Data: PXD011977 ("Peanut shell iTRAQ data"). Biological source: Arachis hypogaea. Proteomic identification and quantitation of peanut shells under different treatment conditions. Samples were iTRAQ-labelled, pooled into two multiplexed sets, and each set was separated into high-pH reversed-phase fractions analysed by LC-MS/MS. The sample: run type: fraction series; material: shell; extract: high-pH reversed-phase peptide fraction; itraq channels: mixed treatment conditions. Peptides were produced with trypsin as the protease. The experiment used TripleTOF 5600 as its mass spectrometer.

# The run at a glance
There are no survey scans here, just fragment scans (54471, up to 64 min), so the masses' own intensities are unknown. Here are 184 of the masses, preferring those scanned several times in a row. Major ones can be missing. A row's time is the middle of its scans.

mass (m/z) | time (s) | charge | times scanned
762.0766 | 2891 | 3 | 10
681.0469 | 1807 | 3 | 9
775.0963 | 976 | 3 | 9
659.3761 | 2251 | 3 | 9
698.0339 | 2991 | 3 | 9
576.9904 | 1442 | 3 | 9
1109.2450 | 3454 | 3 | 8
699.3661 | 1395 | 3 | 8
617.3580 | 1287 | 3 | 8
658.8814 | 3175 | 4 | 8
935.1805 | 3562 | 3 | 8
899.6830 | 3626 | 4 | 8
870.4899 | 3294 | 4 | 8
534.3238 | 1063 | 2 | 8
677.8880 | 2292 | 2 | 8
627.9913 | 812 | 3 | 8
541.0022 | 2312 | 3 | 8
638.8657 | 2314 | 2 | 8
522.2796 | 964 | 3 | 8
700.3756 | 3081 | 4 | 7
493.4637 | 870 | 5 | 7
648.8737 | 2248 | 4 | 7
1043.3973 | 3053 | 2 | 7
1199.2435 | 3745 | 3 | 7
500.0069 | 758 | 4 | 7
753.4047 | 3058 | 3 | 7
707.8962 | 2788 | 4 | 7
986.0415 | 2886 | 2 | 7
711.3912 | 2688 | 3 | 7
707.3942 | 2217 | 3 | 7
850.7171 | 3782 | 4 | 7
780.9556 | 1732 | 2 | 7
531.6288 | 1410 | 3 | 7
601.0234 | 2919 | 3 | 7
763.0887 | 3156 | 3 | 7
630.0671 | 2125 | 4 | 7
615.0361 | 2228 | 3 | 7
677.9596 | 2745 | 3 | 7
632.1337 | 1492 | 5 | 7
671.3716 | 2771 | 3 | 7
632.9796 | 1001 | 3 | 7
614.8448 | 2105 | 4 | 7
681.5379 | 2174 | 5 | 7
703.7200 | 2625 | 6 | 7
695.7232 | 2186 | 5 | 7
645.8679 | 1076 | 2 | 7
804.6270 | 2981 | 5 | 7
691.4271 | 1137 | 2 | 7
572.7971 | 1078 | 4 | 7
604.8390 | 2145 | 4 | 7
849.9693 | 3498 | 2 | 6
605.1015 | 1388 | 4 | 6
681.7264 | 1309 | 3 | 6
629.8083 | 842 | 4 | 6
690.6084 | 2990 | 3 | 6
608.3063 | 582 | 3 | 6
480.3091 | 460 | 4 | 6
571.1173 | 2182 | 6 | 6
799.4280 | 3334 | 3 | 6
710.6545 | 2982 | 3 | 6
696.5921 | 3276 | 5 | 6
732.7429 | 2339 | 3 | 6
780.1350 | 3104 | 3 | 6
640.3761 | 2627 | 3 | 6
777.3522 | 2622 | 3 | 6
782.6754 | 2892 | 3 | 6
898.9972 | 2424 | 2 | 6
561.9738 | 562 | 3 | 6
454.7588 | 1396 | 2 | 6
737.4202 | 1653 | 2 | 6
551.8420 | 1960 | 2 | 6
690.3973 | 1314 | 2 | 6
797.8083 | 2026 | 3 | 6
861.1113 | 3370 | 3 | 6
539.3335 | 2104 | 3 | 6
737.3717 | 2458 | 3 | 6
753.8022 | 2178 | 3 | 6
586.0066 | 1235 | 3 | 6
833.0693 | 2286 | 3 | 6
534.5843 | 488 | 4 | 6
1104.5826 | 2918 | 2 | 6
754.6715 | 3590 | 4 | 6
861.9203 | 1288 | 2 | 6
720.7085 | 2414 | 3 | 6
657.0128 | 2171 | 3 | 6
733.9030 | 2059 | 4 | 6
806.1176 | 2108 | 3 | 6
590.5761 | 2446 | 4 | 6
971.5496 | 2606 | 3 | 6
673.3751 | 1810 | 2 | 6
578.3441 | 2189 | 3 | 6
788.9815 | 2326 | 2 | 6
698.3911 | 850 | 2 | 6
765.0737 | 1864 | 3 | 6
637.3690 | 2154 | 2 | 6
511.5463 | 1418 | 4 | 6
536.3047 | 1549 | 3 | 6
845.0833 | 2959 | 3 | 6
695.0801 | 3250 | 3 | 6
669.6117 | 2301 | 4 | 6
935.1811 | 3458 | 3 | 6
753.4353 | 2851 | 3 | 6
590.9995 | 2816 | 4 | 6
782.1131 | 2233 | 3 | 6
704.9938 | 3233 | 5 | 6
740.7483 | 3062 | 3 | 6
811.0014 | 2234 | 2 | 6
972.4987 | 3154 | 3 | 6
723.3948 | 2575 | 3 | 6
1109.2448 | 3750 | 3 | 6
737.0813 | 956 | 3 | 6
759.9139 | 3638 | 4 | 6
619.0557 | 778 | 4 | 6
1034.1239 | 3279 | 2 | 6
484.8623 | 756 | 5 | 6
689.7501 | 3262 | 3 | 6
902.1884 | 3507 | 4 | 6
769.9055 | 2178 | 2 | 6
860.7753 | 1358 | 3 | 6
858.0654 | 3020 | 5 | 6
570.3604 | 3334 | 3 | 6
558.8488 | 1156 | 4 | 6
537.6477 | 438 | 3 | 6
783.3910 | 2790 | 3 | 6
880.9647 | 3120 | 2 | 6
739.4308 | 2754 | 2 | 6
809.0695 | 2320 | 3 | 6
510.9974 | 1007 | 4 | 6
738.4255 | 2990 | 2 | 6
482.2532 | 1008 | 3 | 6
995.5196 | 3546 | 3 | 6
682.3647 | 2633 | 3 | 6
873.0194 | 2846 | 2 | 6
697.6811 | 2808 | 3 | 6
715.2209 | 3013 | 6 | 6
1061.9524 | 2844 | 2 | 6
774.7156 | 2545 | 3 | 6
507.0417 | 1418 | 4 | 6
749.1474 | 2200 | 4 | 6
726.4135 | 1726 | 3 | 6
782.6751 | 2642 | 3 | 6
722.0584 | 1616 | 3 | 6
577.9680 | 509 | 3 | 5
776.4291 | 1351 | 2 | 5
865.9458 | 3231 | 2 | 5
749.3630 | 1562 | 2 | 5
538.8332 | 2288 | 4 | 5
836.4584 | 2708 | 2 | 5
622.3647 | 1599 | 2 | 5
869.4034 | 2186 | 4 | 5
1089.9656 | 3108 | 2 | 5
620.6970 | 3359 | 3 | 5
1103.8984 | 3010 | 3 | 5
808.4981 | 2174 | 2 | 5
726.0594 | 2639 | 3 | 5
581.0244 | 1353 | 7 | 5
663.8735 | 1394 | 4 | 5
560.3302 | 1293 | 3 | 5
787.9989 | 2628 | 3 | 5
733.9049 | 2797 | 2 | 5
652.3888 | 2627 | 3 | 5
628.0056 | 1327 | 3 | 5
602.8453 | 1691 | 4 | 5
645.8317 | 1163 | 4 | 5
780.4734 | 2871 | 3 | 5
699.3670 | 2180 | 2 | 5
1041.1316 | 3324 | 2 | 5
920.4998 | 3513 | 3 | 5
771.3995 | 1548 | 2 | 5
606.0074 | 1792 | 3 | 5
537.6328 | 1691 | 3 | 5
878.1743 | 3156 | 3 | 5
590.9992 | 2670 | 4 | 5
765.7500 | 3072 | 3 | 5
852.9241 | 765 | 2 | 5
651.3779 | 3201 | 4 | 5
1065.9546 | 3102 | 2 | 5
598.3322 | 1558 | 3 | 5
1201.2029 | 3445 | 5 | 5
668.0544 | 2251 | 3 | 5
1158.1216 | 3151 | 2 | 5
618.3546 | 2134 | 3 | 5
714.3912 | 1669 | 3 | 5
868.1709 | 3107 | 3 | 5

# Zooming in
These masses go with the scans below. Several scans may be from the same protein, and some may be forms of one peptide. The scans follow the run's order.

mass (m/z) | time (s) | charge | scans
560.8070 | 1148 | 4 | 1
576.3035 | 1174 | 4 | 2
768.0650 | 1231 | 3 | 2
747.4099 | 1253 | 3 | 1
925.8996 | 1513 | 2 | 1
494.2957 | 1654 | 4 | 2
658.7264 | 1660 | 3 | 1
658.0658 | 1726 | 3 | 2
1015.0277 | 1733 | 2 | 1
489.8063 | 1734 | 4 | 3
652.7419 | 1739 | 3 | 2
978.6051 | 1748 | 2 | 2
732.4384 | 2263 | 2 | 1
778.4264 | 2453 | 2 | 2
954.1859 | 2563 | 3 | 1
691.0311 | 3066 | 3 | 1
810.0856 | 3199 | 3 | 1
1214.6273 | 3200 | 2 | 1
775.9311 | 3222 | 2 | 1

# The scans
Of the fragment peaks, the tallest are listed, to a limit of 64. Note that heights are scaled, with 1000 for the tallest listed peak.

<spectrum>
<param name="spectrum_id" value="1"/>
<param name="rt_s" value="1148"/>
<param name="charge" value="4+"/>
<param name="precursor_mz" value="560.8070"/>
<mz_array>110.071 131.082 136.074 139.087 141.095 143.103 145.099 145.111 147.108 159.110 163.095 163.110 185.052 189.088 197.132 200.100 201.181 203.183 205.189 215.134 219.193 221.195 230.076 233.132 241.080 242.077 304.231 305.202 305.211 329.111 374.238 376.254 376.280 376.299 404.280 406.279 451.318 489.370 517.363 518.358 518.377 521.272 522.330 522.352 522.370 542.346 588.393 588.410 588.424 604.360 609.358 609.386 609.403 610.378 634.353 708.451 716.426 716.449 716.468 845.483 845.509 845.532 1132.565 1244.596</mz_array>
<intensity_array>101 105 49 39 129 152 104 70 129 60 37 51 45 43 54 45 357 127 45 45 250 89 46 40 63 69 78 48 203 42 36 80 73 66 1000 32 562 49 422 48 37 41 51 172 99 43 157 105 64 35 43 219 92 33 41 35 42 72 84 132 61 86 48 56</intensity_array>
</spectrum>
Proposed sequence: (itraq8)-VIAQEIDNSNGSVSAK(itraq8) - 0.90
Protein: a variant or close relative of Bet v I/Major latex protein domain-containing protein (Ahy_A08g040489, A0A445C009)
Annotated peaks: 230.076 -> DN internal, 305.202 -> y_3^2+, 305.211 -> intact tag, 376.280 -> a_1, 404.280 -> b_1, 451.318 -> y_1, 489.370 -> a_2, 517.363 -> b_2, 522.352 -> y_2, 588.410 -> b_3, 609.386 -> y_3, 708.451 -> y_4, 716.468 -> b_4, 845.509 -> b_5

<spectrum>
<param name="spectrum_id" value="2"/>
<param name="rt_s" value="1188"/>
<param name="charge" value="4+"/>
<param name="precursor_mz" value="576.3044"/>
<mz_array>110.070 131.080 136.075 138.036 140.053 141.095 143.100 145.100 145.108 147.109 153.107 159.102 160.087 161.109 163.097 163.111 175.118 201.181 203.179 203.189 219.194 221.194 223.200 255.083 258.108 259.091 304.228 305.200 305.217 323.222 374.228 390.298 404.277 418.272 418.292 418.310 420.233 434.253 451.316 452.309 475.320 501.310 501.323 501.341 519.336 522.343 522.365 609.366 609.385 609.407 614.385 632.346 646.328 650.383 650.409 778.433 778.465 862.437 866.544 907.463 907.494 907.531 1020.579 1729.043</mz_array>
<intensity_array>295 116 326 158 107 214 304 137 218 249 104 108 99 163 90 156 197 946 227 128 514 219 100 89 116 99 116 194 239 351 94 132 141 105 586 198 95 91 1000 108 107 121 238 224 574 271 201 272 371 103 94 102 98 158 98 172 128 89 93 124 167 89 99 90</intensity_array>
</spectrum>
Proposed sequence: (itraq8)-LTMQEIDNSNGSVSAK(itraq8) - 0.90
Protein: Bet v I/Major latex protein domain-containing protein (Ahy_A08g040489, A0A445C009)
Annotated peaks: 305.200 -> y_3^2+, 390.298 -> a_1, 418.292 -> b_1, 451.316 -> y_1, 501.341 -> b_2-18, 519.336 -> b_2, 522.365 -> y_2, 609.385 -> y_3, 650.383 -> b_3, 778.433 -> b_4, 778.465 -> y_5-17, 907.494 -> b_5, 1020.579 -> b_6

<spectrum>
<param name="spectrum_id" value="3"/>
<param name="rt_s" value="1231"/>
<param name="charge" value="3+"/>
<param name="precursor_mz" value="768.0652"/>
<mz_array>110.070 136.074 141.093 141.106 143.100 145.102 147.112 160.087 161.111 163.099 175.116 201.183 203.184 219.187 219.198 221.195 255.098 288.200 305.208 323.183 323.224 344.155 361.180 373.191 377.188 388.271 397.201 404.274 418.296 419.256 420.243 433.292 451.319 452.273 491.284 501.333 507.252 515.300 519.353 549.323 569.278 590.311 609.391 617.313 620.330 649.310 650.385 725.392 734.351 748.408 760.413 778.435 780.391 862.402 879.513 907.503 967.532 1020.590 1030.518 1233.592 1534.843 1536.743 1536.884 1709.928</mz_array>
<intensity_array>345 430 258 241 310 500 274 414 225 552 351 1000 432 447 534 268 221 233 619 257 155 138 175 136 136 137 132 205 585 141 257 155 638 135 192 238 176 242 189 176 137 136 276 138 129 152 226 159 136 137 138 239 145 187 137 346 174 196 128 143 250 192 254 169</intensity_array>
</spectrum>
The same neutral mass as scan 2, at another charge. Shared peaks include scan 2's b_1, b_3, b_4, b_5, b_6, y_1 and y_3.
Proposed sequence: (itraq8)-LTMQEIDNSNGSVSAK(itraq8) - 0.90
Protein: Bet v I/Major latex protein domain-containing protein (Ahy_A08g040489, A0A445C009)
Annotated peaks: 418.296 -> b_1, 451.319 -> y_1, 501.333 -> b_2-18, 519.353 -> b_2, 609.391 -> y_3, 650.385 -> b_3, 778.435 -> b_4, 907.503 -> b_5, 1020.590 -> b_6

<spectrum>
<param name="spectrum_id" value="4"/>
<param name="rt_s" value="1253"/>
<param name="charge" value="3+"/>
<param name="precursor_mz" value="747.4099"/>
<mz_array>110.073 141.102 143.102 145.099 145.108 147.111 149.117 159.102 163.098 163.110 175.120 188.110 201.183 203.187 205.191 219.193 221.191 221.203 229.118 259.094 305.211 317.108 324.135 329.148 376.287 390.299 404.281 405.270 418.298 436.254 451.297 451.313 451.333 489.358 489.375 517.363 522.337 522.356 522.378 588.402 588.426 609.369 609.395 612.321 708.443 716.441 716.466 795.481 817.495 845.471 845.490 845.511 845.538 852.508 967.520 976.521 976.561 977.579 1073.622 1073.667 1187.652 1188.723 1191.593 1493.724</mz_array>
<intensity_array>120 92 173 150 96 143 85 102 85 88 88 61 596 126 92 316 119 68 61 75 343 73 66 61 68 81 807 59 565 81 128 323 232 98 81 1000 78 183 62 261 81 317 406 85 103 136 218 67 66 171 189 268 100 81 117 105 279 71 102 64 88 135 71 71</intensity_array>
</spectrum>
The same neutral mass as scan 1, at another charge, but 2 min later. Recurring here: scan 1's b_2, b_3, b_4, b_5, y_1, y_2, y_3 and y_4.
Proposed sequence: (itraq8)-VIAQEIDNSNGSVSAK(itraq8) - 0.99
Protein: a variant or close relative of Bet v I/Major latex protein domain-containing protein (Ahy_A08g040489, A0A445C009)
Annotated peaks: 305.211 -> intact tag, 317.108 -> DNS internal, 329.148 -> AQE internal, 376.287 -> a_1, 404.281 -> b_1, 451.313 -> y_1, 489.375 -> a_2, 517.363 -> b_2, 522.356 -> y_2, 588.402 -> b_3, 609.395 -> y_3, 708.443 -> y_4, 716.466 -> b_4, 795.481 -> y_5, 845.511 -> b_5, 852.508 -> y_6, 1073.622 -> b_7, 1187.652 -> b_8

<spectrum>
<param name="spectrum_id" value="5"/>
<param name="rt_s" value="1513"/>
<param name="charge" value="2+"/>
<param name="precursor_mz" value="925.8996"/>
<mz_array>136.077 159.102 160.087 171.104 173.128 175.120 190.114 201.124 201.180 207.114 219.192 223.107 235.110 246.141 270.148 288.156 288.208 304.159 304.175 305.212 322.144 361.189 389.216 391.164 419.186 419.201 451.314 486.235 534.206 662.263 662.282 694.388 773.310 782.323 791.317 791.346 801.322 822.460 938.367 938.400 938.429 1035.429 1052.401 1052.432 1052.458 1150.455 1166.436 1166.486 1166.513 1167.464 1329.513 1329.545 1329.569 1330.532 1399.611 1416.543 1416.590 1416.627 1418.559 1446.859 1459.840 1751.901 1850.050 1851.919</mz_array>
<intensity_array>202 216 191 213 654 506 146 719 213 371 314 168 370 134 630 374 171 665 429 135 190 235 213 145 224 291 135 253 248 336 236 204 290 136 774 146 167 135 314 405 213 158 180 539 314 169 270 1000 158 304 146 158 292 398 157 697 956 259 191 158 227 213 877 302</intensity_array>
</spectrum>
Proposed sequence: unidentified

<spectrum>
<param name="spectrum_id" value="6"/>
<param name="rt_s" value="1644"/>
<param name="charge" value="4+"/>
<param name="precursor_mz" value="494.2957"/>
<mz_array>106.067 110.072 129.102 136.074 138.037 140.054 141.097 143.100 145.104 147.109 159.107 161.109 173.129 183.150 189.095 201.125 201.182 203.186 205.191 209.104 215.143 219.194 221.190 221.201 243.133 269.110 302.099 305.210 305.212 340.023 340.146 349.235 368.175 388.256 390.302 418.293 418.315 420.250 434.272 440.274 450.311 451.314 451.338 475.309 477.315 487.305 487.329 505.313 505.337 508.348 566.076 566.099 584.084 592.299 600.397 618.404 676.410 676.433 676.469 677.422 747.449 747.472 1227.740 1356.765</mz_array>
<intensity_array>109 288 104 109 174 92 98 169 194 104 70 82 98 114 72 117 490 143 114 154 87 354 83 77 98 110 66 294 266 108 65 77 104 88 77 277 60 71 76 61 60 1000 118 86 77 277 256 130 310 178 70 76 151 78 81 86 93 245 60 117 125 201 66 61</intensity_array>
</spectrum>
Proposed sequence: (itraq8)-LSIEIVMHAPAGK(itraq8) - 0.99
Protein: a variant or close relative of Bet v I/Major latex protein domain-containing protein (Ahy_A08g040489, A0A445C009)
Annotated peaks: 110.072 -> imm. H, 305.212 -> intact tag, 340.146 -> MHA internal, 368.175 -> VMH internal, 390.302 -> a_1, 418.293 -> b_1, 451.314 -> y_1, 505.337 -> b_2, 508.348 -> y_2, 600.397 -> b_3-18, 618.404 -> b_3, 676.433 -> y_4, 747.449 -> b_4, 747.472 -> y_5, 1227.740 -> y_9, 1356.765 -> y_10

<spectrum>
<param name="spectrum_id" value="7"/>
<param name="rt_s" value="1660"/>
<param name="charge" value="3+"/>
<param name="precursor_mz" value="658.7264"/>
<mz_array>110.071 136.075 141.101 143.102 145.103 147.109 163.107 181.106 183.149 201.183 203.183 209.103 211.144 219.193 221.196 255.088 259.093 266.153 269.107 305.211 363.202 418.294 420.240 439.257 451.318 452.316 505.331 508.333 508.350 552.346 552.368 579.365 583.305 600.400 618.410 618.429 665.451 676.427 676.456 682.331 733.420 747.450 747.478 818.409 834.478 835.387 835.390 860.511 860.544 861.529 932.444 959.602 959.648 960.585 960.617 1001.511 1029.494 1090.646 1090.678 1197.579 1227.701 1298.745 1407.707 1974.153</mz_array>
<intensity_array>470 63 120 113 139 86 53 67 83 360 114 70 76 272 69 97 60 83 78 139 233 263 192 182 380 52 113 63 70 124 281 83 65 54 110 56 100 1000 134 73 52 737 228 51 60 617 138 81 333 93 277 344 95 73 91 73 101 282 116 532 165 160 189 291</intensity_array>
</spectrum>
The same neutral mass as scan 6, at another charge and at about the same time. Recurring here: that scan's b_1, b_2, b_3, b_4, y_1, y_4 and y_5.
Proposed sequence: (itraq8)-LSIEIVMHAPAGK(itraq8) - 0.99
Protein: a variant or close relative of Bet v I/Major latex protein domain-containing protein (Ahy_A08g040489, A0A445C009)
Annotated peaks: 110.071 -> imm. H, 181.106 -> HA-28 internal, 209.103 -> HA internal, 269.107 -> MH internal, 305.211 -> intact tag, 418.294 -> b_1, 451.318 -> y_1, 505.331 -> b_2, 508.333 -> y_2, 600.400 -> b_3-18, 618.410 -> b_3, 676.427 -> y_4, 747.450 -> b_4, 747.478 -> y_5, 860.544 -> b_5, 959.602 -> b_6, 1090.646 -> b_7, 1227.701 -> b_8, 1298.745 -> b_9, 1974.153 -> precursor
Probable co-eluting peptide: (itraq8)-DYHDPPPAPLIDAEELTK(itraq8), 4+, precursor 658.10. Ions: 552.368 -> y_2, 583.305 -> b_2, 665.451 -> y_3, 835.387 -> b_4, 932.444 -> b_5, 1029.494 -> b_6, 1197.579 -> b_8, 1407.707 -> b_10

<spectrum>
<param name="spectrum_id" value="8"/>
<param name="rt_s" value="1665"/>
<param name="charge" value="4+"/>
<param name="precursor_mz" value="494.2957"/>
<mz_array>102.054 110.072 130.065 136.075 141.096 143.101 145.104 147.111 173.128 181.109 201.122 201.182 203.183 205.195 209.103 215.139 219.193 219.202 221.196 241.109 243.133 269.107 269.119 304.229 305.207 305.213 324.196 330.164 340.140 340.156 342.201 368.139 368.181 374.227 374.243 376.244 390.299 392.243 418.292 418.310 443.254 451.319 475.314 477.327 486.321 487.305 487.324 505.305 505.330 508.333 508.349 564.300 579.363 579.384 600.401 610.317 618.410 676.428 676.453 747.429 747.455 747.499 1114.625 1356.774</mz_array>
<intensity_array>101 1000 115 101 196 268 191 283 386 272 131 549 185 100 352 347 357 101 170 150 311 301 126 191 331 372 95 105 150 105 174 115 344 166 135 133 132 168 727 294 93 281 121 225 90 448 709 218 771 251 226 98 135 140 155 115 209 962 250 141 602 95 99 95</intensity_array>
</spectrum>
The same precursor as scan 6 and at about the same time. Shared peaks include scan 6's b_1, b_2, b_3, b_4, y_1, y_4 and y_10.
Proposed sequence: (itraq8)-LSIEIVMHAPAGK(itraq8) - 0.99
Protein: a variant or close relative of Bet v I/Major latex protein domain-containing protein (Ahy_A08g040489, A0A445C009)
Annotated peaks: 102.054 -> imm. E, 110.072 -> imm. H, 305.213 -> intact tag, 330.164 -> SIE internal, 342.201 -> EIV internal, 374.243 -> y_5^2+, 390.299 -> a_1, 418.292 -> b_1, 443.254 -> SIEI internal, 451.319 -> y_1, 477.327 -> a_2, 487.324 -> b_2-18, 505.330 -> b_2, 508.333 -> y_2, 579.384 -> y_3, 600.401 -> b_3-18, 618.410 -> b_3, 676.428 -> y_4, 747.455 -> b_4, 1114.625 -> y_8, 1356.774 -> y_10

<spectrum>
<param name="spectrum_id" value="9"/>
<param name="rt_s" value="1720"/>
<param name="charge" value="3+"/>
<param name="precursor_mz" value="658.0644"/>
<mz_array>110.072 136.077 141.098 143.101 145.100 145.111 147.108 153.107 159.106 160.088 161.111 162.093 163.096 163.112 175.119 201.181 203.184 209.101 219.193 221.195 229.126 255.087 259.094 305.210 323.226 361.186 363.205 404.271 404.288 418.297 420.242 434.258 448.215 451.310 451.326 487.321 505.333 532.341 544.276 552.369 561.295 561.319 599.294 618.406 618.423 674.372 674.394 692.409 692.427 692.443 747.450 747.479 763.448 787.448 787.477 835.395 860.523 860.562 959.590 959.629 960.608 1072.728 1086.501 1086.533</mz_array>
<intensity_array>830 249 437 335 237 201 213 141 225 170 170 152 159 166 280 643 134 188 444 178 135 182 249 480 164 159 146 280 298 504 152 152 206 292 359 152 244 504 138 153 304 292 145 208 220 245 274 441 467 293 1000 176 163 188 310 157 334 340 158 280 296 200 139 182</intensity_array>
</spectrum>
Proposed sequence: (itraq8)-LSIEIVIHAPSGK(itraq8) - 0.90
Protein: Bet v I/Major latex protein domain-containing protein (Ahy_A08g040489, A0A445C009)
Annotated peaks: 110.072 -> imm. H, 305.210 -> intact tag, 418.297 -> b_1, 451.326 -> y_1, 487.321 -> b_2-18, 505.333 -> b_2, 618.406 -> b_3, 692.427 -> y_4, 747.450 -> b_4, 763.448 -> y_5, 860.523 -> b_5, 959.590 -> b_6

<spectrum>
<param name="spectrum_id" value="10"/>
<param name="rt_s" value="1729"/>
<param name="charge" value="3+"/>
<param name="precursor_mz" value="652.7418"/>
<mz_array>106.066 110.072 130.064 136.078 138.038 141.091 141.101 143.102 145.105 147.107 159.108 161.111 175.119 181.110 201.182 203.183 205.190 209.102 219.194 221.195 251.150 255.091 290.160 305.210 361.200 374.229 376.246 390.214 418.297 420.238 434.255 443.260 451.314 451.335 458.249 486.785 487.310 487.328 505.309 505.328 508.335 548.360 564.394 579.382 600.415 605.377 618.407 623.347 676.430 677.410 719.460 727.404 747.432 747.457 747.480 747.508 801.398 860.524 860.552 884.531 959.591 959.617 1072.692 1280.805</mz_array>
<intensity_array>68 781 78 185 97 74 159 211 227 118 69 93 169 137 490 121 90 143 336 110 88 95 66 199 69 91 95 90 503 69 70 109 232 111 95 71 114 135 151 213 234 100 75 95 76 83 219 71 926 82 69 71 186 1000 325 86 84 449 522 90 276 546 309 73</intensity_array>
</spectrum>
Proposed sequence: (itraq8)-LSIEIVIHAPAGK(itraq8) - 0.99
Protein: a variant or close relative of Bet v I/Major latex protein domain-containing protein (Ahy_A08g040489, A0A445C009)
Annotated peaks: 110.072 -> imm. H, 181.110 -> HA-28 internal, 209.102 -> HA internal, 251.150 -> IH internal, 418.297 -> b_1, 434.255 -> y_6-17^2+, 451.314 -> y_1, 487.310 -> b_2-18, 505.328 -> b_2, 508.335 -> y_2, 579.382 -> y_3, 605.377 -> b_8^2+, 618.407 -> b_3, 676.430 -> y_4, 719.460 -> a_4, 747.457 -> b_4, 860.552 -> b_5, 884.531 -> y_6, 959.617 -> b_6, 1072.692 -> b_7, 1280.805 -> b_9

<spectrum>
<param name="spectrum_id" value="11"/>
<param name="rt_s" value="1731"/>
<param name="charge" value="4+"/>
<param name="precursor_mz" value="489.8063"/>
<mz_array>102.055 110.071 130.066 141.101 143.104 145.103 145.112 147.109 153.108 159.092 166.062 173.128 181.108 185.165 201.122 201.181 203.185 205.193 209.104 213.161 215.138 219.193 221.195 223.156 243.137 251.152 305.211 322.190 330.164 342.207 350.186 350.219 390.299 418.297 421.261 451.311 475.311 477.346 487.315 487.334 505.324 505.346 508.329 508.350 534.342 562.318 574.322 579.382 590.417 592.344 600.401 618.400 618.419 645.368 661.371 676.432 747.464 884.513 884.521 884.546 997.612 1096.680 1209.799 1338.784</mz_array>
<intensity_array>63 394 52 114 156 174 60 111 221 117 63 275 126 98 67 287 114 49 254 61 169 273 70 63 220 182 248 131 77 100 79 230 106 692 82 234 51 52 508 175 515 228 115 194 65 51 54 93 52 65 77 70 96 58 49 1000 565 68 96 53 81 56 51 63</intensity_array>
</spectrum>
Same neutral mass as scan 10, at another charge and at about the same time. Recurring here: scan 10's b_1, b_2, b_3, b_4, y_1, y_3, y_4 and y_6.
Proposed sequence: (itraq8)-LSIEIVIHAPAGK(itraq8) - 0.99
Protein: a variant or close relative of Bet v I/Major latex protein domain-containing protein (Ahy_A08g040489, A0A445C009)
Annotated peaks: 102.055 -> imm. E, 110.071 -> imm. H, 173.128 -> SI-28 internal, 181.108 -> HA-28 internal, 185.165 -> IV-28 internal, 201.122 -> SI internal, 209.104 -> HA internal, 213.161 -> IV internal, 215.138 -> IE-28 internal, 223.156 -> IH-28 internal, 243.137 -> IE internal, 251.152 -> IH internal, 305.211 -> intact tag, 322.190 -> IHA internal, 330.164 -> SIE internal, 350.219 -> VIH internal, 390.299 -> a_1, 418.297 -> b_1, 451.311 -> y_1, 487.315 -> b_2-18, 505.324 -> b_2, 579.382 -> y_3, 590.417 -> a_3, 600.401 -> b_3-18, 618.419 -> b_3, 676.432 -> y_4, 747.464 -> b_4, 884.521 -> y_6, 997.612 -> y_7, 1096.680 -> y_8, 1338.784 -> y_10

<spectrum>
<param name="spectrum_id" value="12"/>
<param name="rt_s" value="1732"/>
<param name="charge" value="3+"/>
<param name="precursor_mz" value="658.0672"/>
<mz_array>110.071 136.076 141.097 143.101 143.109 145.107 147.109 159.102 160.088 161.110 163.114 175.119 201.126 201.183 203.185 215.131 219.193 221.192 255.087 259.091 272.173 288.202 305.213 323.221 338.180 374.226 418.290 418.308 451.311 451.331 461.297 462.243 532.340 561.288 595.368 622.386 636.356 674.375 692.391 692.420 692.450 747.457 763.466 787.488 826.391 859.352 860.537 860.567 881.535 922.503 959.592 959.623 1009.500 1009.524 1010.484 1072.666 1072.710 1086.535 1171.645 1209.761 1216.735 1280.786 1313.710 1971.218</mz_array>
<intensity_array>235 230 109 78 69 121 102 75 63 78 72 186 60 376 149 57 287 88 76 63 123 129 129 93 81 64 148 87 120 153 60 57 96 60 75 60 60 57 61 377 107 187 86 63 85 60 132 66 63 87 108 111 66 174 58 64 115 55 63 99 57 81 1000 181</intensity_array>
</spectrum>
The same precursor as scan 9 and at about the same time. Shared peaks include scan 9's b_1, b_4, b_5, y_4 and y_5.
Proposed sequence: (itraq8)-LSIEIVIHAPSGK(itraq8) - 0.90
Protein: Bet v I/Major latex protein domain-containing protein (Ahy_A08g040489, A0A445C009)
Annotated peaks: 110.071 -> imm. H, 305.213 -> intact tag, 418.290 -> b_1, 451.311 -> y_1, 595.368 -> y_3, 692.420 -> y_4, 747.457 -> b_4, 763.466 -> y_5, 860.537 -> b_5, 959.623 -> b_6, 1072.710 -> b_7, 1209.761 -> b_8, 1280.786 -> b_9

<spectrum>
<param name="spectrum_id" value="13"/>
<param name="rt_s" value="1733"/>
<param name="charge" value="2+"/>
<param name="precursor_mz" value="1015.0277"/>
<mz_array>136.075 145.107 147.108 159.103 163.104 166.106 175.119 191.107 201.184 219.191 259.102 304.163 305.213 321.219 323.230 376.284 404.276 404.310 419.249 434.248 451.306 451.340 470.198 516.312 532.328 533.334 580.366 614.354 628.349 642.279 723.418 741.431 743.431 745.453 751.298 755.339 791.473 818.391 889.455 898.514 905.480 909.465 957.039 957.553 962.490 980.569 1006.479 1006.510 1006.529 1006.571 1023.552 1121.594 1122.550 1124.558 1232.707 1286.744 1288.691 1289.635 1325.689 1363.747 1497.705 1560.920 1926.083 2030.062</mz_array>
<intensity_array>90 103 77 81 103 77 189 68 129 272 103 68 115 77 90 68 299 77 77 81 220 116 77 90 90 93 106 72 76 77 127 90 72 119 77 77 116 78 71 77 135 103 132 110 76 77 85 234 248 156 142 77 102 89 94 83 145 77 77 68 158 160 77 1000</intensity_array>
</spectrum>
Proposed sequence: (itraq8)-VQFNDDTPYEVIER - 0.70
Protein: DNA polymerase (Ahy_B05g079579, A0A444ZAB1), if the peptide is right
Annotated peaks: 136.075 -> imm. Y, 175.119 -> y_1, 304.163 -> y_2, 305.213 -> intact tag, 376.284 -> a_1, 404.276 -> b_1, 516.312 -> y_4, 905.480 -> y_7, 1006.479 -> b_6-17, 1006.510 -> precursor-17^2+, 1006.529 -> y_8, 1124.558 -> b_7, 1497.705 -> y_12

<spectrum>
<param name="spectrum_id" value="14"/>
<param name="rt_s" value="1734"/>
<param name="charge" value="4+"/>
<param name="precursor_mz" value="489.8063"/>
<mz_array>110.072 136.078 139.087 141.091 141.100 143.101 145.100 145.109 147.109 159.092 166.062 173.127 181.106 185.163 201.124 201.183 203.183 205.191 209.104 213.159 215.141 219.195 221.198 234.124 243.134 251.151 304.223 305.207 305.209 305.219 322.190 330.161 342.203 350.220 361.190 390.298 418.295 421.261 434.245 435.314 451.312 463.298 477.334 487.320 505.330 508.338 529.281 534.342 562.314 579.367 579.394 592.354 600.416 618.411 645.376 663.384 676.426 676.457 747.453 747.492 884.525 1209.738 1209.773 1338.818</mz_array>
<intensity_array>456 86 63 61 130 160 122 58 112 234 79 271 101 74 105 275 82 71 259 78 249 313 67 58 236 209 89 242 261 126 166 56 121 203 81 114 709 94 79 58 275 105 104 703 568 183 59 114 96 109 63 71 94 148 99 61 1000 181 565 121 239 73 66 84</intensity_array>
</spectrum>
The same precursor as scan 11 and at about the same time. The peaks in common include scan 11's b_1, b_2, b_3, b_4, y_1, y_4 and y_6.
Proposed sequence: (itraq8)-LSIEIVIHAPAGK(itraq8) - 0.99
Protein: a variant or close relative of Bet v I/Major latex protein domain-containing protein (Ahy_A08g040489, A0A445C009)
Annotated peaks: 110.072 -> imm. H, 173.127 -> SI-28 internal, 181.106 -> HA-28 internal, 185.163 -> IV-28 internal, 201.124 -> SI internal, 209.104 -> HA internal, 213.159 -> IV internal, 215.141 -> IE-28 internal, 243.134 -> IE internal, 251.151 -> IH internal, 342.203 -> EIV internal, 350.220 -> VIH internal, 390.298 -> a_1, 418.295 -> b_1, 434.245 -> y_6-17^2+, 451.312 -> y_1, 463.298 -> IVIH internal, 477.334 -> a_2, 487.320 -> b_2-18, 505.330 -> b_2, 508.338 -> y_2, 579.367 -> y_3, 618.411 -> b_3, 676.426 -> y_4, 747.453 -> b_4, 884.525 -> y_6, 1209.738 -> b_8, 1209.773 -> y_9, 1338.818 -> y_10

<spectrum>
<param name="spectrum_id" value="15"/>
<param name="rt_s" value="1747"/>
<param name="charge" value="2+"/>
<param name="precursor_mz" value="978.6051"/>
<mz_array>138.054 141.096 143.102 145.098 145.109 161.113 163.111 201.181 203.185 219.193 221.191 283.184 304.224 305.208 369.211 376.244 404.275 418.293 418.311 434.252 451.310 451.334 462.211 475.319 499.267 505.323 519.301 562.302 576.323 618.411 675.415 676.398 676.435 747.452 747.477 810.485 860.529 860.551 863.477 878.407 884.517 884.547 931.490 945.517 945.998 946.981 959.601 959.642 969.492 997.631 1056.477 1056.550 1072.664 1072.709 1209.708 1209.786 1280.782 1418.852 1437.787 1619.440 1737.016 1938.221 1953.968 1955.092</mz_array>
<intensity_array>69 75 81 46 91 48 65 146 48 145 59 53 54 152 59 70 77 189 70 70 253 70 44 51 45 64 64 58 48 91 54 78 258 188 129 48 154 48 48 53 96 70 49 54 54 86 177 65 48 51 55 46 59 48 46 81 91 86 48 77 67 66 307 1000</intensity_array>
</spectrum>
Same neutral mass as scan 11, at another charge and at about the same time. Recurring here: that scan's b_1, b_2, b_3, b_4, y_1, y_4 and y_6.
Proposed sequence: (itraq8)-LSIEIVIHAPAGK(itraq8) - 0.99
Protein: a variant or close relative of Bet v I/Major latex protein domain-containing protein (Ahy_A08g040489, A0A445C009)
Annotated peaks: 305.208 -> intact tag, 418.293 -> b_1, 434.252 -> y_6-17^2+, 451.310 -> y_1, 505.323 -> b_2, 618.411 -> b_3, 676.435 -> y_4, 747.452 -> b_4, 747.477 -> y_5, 860.529 -> b_5, 884.517 -> y_6, 959.601 -> b_6, 1072.709 -> b_7, 1280.782 -> b_9

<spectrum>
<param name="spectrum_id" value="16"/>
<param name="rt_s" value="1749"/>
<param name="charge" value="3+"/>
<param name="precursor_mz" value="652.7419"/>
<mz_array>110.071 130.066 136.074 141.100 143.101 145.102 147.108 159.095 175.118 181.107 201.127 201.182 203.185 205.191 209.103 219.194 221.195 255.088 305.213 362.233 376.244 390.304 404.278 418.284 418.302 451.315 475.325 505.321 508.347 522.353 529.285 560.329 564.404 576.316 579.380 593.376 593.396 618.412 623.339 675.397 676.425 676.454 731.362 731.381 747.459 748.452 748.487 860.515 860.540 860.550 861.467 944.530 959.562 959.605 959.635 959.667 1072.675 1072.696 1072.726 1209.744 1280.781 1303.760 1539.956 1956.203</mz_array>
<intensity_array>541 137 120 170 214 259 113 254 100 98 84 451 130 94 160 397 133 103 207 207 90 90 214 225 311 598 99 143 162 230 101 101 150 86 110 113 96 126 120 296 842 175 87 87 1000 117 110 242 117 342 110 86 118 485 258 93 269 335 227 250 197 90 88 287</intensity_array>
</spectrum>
The same precursor as scan 10 and at about the same time. Recurring here: that scan's b_5, b_6, b_7, b_9, y_1, y_2, y_3 and y_4.
Proposed sequence: (itraq8)-LSIEIVIHAPAGK(itraq8) - 0.99
Protein: a variant or close relative of Bet v I/Major latex protein domain-containing protein (Ahy_A08g040489, A0A445C009)
Annotated peaks: 110.071 -> imm. H, 305.213 -> intact tag, 390.304 -> a_1, 418.302 -> b_1, 451.315 -> y_1, 505.321 -> b_2, 508.347 -> y_2, 579.380 -> y_3, 618.412 -> b_3, 676.425 -> y_4, 747.459 -> b_4, 860.540 -> b_5, 959.605 -> b_6, 1072.696 -> b_7, 1209.744 -> b_8, 1280.781 -> b_9, 1956.203 -> precursor

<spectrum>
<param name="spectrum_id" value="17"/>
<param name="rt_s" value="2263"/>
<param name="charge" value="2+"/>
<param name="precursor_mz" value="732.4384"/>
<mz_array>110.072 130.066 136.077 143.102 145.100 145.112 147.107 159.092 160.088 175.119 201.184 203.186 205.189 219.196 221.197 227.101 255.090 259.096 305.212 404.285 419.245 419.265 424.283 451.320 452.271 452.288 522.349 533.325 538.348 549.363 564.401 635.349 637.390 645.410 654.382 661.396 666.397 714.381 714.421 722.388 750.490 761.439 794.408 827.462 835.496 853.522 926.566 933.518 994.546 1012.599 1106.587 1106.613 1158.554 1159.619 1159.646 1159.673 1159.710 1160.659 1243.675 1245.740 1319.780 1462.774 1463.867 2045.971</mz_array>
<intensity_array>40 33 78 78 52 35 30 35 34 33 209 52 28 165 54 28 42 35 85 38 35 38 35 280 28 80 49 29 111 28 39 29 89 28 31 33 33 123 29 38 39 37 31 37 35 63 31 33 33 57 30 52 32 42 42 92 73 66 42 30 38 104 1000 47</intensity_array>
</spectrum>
Proposed sequence: (itraq8)-FFN(deam)LVSK(itraq8) - 0.95
Protein: Bet v I/Major latex protein domain-containing protein (Ahy_A08g040489, A0A445C009)
Annotated peaks: 305.212 -> intact tag, 424.283 -> a_1, 451.320 -> y_1, 452.288 -> b_1, 538.348 -> y_2, 714.381 -> b_3, 750.490 -> y_4, 827.462 -> b_4, 1012.599 -> y_6, 1463.867 -> precursor

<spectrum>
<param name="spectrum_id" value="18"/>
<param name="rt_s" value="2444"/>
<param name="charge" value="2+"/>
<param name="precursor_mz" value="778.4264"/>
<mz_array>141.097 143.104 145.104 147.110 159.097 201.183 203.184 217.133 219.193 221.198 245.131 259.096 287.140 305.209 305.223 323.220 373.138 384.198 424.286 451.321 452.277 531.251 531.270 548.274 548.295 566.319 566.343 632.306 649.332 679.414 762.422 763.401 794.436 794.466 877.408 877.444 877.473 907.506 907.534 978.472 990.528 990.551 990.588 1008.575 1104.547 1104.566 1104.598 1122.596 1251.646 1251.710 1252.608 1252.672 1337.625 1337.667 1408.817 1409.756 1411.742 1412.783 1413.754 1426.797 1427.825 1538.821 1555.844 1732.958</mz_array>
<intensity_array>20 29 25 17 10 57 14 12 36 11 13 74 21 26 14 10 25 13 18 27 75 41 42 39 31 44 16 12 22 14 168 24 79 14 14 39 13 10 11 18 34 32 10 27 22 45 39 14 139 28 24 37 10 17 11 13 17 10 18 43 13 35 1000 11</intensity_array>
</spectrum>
Proposed sequence: (itraq8)-FNIDLTPFRE - 0.99
Protein: 3-deoxy-8-phosphooctulonate synthase (Ahy_A04g017877, A0A445DCB5)
Annotated peaks: 287.140 -> y_2-17, 424.286 -> a_1, 452.277 -> b_1, 531.251 -> y_4-17, 548.274 -> y_4, 566.319 -> b_2, 632.306 -> y_5-17, 649.332 -> y_5, 679.414 -> b_3, 762.422 -> y_6, 794.436 -> b_4, 877.444 -> y_7, 907.506 -> b_5, 990.528 -> y_8, 990.551 -> b_6-18, 1008.575 -> b_6, 1104.566 -> y_9, 1252.672 -> b_8, 1555.844 -> precursor

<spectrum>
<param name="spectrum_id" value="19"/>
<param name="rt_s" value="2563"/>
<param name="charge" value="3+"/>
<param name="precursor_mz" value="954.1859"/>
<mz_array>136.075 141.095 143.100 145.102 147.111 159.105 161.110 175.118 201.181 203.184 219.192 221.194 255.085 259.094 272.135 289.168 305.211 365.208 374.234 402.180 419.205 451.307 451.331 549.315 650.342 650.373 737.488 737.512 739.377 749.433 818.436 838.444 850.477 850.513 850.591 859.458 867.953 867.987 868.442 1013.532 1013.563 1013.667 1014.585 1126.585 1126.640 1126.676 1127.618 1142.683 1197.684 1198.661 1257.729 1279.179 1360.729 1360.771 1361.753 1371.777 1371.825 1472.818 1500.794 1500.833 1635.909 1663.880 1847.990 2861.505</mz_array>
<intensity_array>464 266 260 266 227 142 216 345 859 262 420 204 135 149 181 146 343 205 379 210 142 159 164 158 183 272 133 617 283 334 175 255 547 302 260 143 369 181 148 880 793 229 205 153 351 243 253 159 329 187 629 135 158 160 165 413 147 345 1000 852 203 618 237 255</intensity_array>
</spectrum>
Proposed sequence: (itraq8)-K(itraq8)LYEDNEYALYTVTLFNR - 0.99
Protein: V-type proton ATPase subunit C (Ahy_B06g084560, A0A444YS81)
Annotated peaks: 136.075 -> imm. Y, 175.118 -> y_1, 272.135 -> y_2-17, 305.211 -> intact tag, 419.205 -> y_3-17, 549.315 -> y_4, 650.373 -> y_5, 737.512 -> b_1, 749.433 -> y_6, 850.477 -> y_7, 850.591 -> b_2, 859.458 -> b_9-17^2+, 867.953 -> b_9^2+, 1013.532 -> y_8, 1013.667 -> b_3, 1126.640 -> y_9, 1142.683 -> b_4, 1197.684 -> y_10, 1257.729 -> b_5, 1360.729 -> y_11, 1371.777 -> b_6, 1472.818 -> a_7, 1500.833 -> b_7, 1663.880 -> b_8, 1847.990 -> b_10

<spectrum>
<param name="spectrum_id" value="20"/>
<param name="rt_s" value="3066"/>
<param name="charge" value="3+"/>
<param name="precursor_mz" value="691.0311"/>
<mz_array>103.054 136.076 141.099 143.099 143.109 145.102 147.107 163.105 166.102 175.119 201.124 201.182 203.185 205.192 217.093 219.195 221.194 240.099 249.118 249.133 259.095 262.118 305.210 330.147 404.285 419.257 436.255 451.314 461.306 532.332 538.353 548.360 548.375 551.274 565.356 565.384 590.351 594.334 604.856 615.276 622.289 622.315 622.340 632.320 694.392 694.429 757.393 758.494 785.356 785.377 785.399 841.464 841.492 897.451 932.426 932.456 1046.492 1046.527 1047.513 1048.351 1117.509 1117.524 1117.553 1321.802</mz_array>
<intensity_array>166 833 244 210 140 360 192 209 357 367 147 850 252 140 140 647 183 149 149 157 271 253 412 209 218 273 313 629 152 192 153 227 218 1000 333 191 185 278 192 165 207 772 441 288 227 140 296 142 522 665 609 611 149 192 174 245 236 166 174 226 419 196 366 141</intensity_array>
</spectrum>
Proposed sequence: (itraq8)-MDAYFNAIFENK(itraq8) - 0.99
Protein: Protein arginine N-methyltransferase PRMT10 (Ahy_B05g076293, A0A444Z321)
Annotated peaks: 136.076 -> imm. Y, 305.210 -> intact tag, 436.255 -> b_1, 451.314 -> y_1, 551.274 -> b_2, 565.356 -> y_2, 622.315 -> b_3, 694.392 -> y_3, 785.377 -> b_4, 841.464 -> y_4, 932.456 -> b_5, 1046.492 -> b_6, 1117.524 -> b_7

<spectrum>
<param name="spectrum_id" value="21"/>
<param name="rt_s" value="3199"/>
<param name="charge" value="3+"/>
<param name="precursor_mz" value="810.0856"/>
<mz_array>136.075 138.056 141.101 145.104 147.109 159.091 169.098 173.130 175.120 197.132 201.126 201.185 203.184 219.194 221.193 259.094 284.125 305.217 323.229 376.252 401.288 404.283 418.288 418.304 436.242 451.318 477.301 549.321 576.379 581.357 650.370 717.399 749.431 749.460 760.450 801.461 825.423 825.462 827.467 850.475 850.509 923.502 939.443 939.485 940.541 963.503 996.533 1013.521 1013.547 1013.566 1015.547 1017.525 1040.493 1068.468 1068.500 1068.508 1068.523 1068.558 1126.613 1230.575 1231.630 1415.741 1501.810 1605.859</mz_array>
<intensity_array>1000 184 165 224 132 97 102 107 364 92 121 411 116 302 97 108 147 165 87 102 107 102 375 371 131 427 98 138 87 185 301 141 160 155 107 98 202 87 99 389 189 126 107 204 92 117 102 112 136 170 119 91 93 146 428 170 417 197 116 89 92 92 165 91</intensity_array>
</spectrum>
Compared with scan 19, this peptide measures about 432.30 Da lighter. Recurring here: that scan's y_1, y_4, y_5, y_6, y_7 and y_8. Shifted by that mass: scan 19's b_3 to 581.357 (b_2 here), b_5 to 825.423 (b_4 here), b_6 to 939.485 (b_5 here).
Proposed sequence: (itraq8)-LYEDNEYALYTVTLFNR - 0.99
Protein: V-type proton ATPase subunit C (Ahy_B06g084560, A0A444YS81)
Annotated peaks: 136.075 -> imm. Y, 175.120 -> y_1, 418.304 -> b_1, 549.321 -> y_4, 581.357 -> b_2, 650.370 -> y_5, 749.431 -> y_6, 825.423 -> b_4, 850.475 -> y_7, 939.485 -> b_5, 996.533 -> y_8-17, 1013.547 -> y_8, 1068.508 -> b_6, 1126.613 -> y_9

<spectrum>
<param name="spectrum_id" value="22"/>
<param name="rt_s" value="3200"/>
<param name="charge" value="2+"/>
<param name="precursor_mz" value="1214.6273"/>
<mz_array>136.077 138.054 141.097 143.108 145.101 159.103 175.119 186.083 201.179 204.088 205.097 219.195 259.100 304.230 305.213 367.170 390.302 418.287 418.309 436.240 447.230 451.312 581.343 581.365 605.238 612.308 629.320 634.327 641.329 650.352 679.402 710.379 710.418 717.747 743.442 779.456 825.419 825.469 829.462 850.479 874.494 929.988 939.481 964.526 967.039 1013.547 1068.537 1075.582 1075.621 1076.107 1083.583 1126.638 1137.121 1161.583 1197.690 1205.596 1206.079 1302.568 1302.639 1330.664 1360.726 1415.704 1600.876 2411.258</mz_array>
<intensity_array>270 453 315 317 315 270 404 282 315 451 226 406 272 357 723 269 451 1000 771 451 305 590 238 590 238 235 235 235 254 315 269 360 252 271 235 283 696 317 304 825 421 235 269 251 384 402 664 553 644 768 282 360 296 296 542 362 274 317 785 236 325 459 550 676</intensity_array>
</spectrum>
The same neutral mass as scan 21, in a different charge state and at about the same time. The peaks in common include scan 21's b_2, b_4, b_5, y_1, y_7, y_8 and y_9.
Proposed sequence: (itraq8)-LYEDNEYALYTVTLFNR - 0.99
Protein: V-type proton ATPase subunit C (Ahy_B06g084560, A0A444YS81)
Annotated peaks: 136.077 -> imm. Y, 175.119 -> y_1, 305.213 -> intact tag, 390.302 -> a_1, 581.365 -> b_2, 650.352 -> y_5, 825.419 -> b_4, 850.479 -> y_7, 939.481 -> b_5, 1013.547 -> y_8, 1126.638 -> y_9, 1205.596 -> precursor-18^2+, 1302.639 -> b_8, 1360.726 -> y_11, 1415.704 -> b_9

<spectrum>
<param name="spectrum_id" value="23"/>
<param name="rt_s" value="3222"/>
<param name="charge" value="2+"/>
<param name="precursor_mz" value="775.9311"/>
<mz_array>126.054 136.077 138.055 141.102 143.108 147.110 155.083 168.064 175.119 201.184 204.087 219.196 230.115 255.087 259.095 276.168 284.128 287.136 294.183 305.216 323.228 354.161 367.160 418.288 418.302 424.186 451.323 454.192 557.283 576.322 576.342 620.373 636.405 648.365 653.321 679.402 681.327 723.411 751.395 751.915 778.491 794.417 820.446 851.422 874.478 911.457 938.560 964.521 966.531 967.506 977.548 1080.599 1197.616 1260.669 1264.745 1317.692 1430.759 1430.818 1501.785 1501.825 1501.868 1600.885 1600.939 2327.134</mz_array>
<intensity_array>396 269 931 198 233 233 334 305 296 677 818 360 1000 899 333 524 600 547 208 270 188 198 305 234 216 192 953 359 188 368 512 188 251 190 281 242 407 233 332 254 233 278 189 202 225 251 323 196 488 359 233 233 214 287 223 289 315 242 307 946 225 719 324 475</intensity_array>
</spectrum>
Proposed sequence: (itraq8)-AAEPFFLLAGPN - 0.65
Protein: 3-deoxy-8-phosphooctulonate synthase (Ahy_A04g017877, A0A445DCB5), if the peptide is right
Annotated peaks: 230.115 -> y_2, 287.136 -> y_3, 576.322 -> b_3, 820.446 -> b_5, 967.506 -> b_6, 1080.599 -> b_7, 1264.745 -> b_9

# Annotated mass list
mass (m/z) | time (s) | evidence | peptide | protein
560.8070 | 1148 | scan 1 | (itraq8)-VIAQEIDNSNGSVSAK(itraq8) | a variant or close relative of Bet v I/Major latex protein domain-containing protein (A0A445C009)
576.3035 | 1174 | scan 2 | (itraq8)-LTMQEIDNSNGSVSAK(itraq8) | Bet v I/Major latex protein domain-containing protein (A0A445C009)
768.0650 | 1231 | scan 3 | (itraq8)-LTMQEIDNSNGSVSAK(itraq8) | Bet v I/Major latex protein domain-containing protein (A0A445C009)
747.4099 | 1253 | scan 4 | (itraq8)-VIAQEIDNSNGSVSAK(itraq8) | a variant or close relative of Bet v I/Major latex protein domain-containing protein (A0A445C009)
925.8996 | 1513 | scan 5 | unlabelled | -
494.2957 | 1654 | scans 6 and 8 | (itraq8)-LSIEIVMHAPAGK(itraq8) | a variant or close relative of Bet v I/Major latex protein domain-containing protein (A0A445C009)
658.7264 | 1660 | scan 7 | (itraq8)-LSIEIVMHAPAGK(itraq8) | a variant or close relative of Bet v I/Major latex protein domain-containing protein (A0A445C009)
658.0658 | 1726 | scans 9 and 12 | (itraq8)-LSIEIVIHAPSGK(itraq8) | Bet v I/Major latex protein domain-containing protein (A0A445C009)
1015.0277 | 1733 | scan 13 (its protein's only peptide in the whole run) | (itraq8)-VQFNDDTPYEVIER (uncertain) | DNA polymerase (A0A444ZAB1), if the peptide is right (rests on one peptide)
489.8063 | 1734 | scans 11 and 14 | (itraq8)-LSIEIVIHAPAGK(itraq8) | a variant or close relative of Bet v I/Major latex protein domain-containing protein (A0A445C009)
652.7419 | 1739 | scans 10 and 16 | (itraq8)-LSIEIVIHAPAGK(itraq8) | a variant or close relative of Bet v I/Major latex protein domain-containing protein (A0A445C009)
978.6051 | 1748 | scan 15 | (itraq8)-LSIEIVIHAPAGK(itraq8) | a variant or close relative of Bet v I/Major latex protein domain-containing protein (A0A445C009)
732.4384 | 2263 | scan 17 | (itraq8)-FFN(deam)LVSK(itraq8) | Bet v I/Major latex protein domain-containing protein (A0A445C009)
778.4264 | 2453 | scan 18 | (itraq8)-FNIDLTPFRE | 3-deoxy-8-phosphooctulonate synthase (A0A445DCB5)
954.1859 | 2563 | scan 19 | (itraq8)-K(itraq8)LYEDNEYALYTVTLFNR | V-type proton ATPase subunit C (A0A444YS81)
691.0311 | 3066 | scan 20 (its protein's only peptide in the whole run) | (itraq8)-MDAYFNAIFENK(itraq8) | Protein arginine N-methyltransferase PRMT10 (A0A444Z321) (rests on one peptide)
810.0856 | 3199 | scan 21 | (itraq8)-LYEDNEYALYTVTLFNR | V-type proton ATPase subunit C (A0A444YS81)
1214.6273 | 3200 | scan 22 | (itraq8)-LYEDNEYALYTVTLFNR | V-type proton ATPase subunit C (A0A444YS81)
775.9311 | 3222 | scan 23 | (itraq8)-AAEPFFLLAGPN (uncertain) | 3-deoxy-8-phosphooctulonate synthase (A0A445DCB5), if the peptide is right

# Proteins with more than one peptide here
- Scans 1, 2, 3, 4, 6, 7, 8, 9, 10, 11, 12, 14, 15, 16 and 17: 6 peptides of Bet v I/Major latex protein domain-containing protein (Ahy_A08g040489, A0A445C009) or of its close relatives.
- Scans 19, 21 and 22: 2 peptides of V-type proton ATPase subunit C (Ahy_B06g084560, A0A444YS81). These scans cover residues 223-240 of its 407 residues.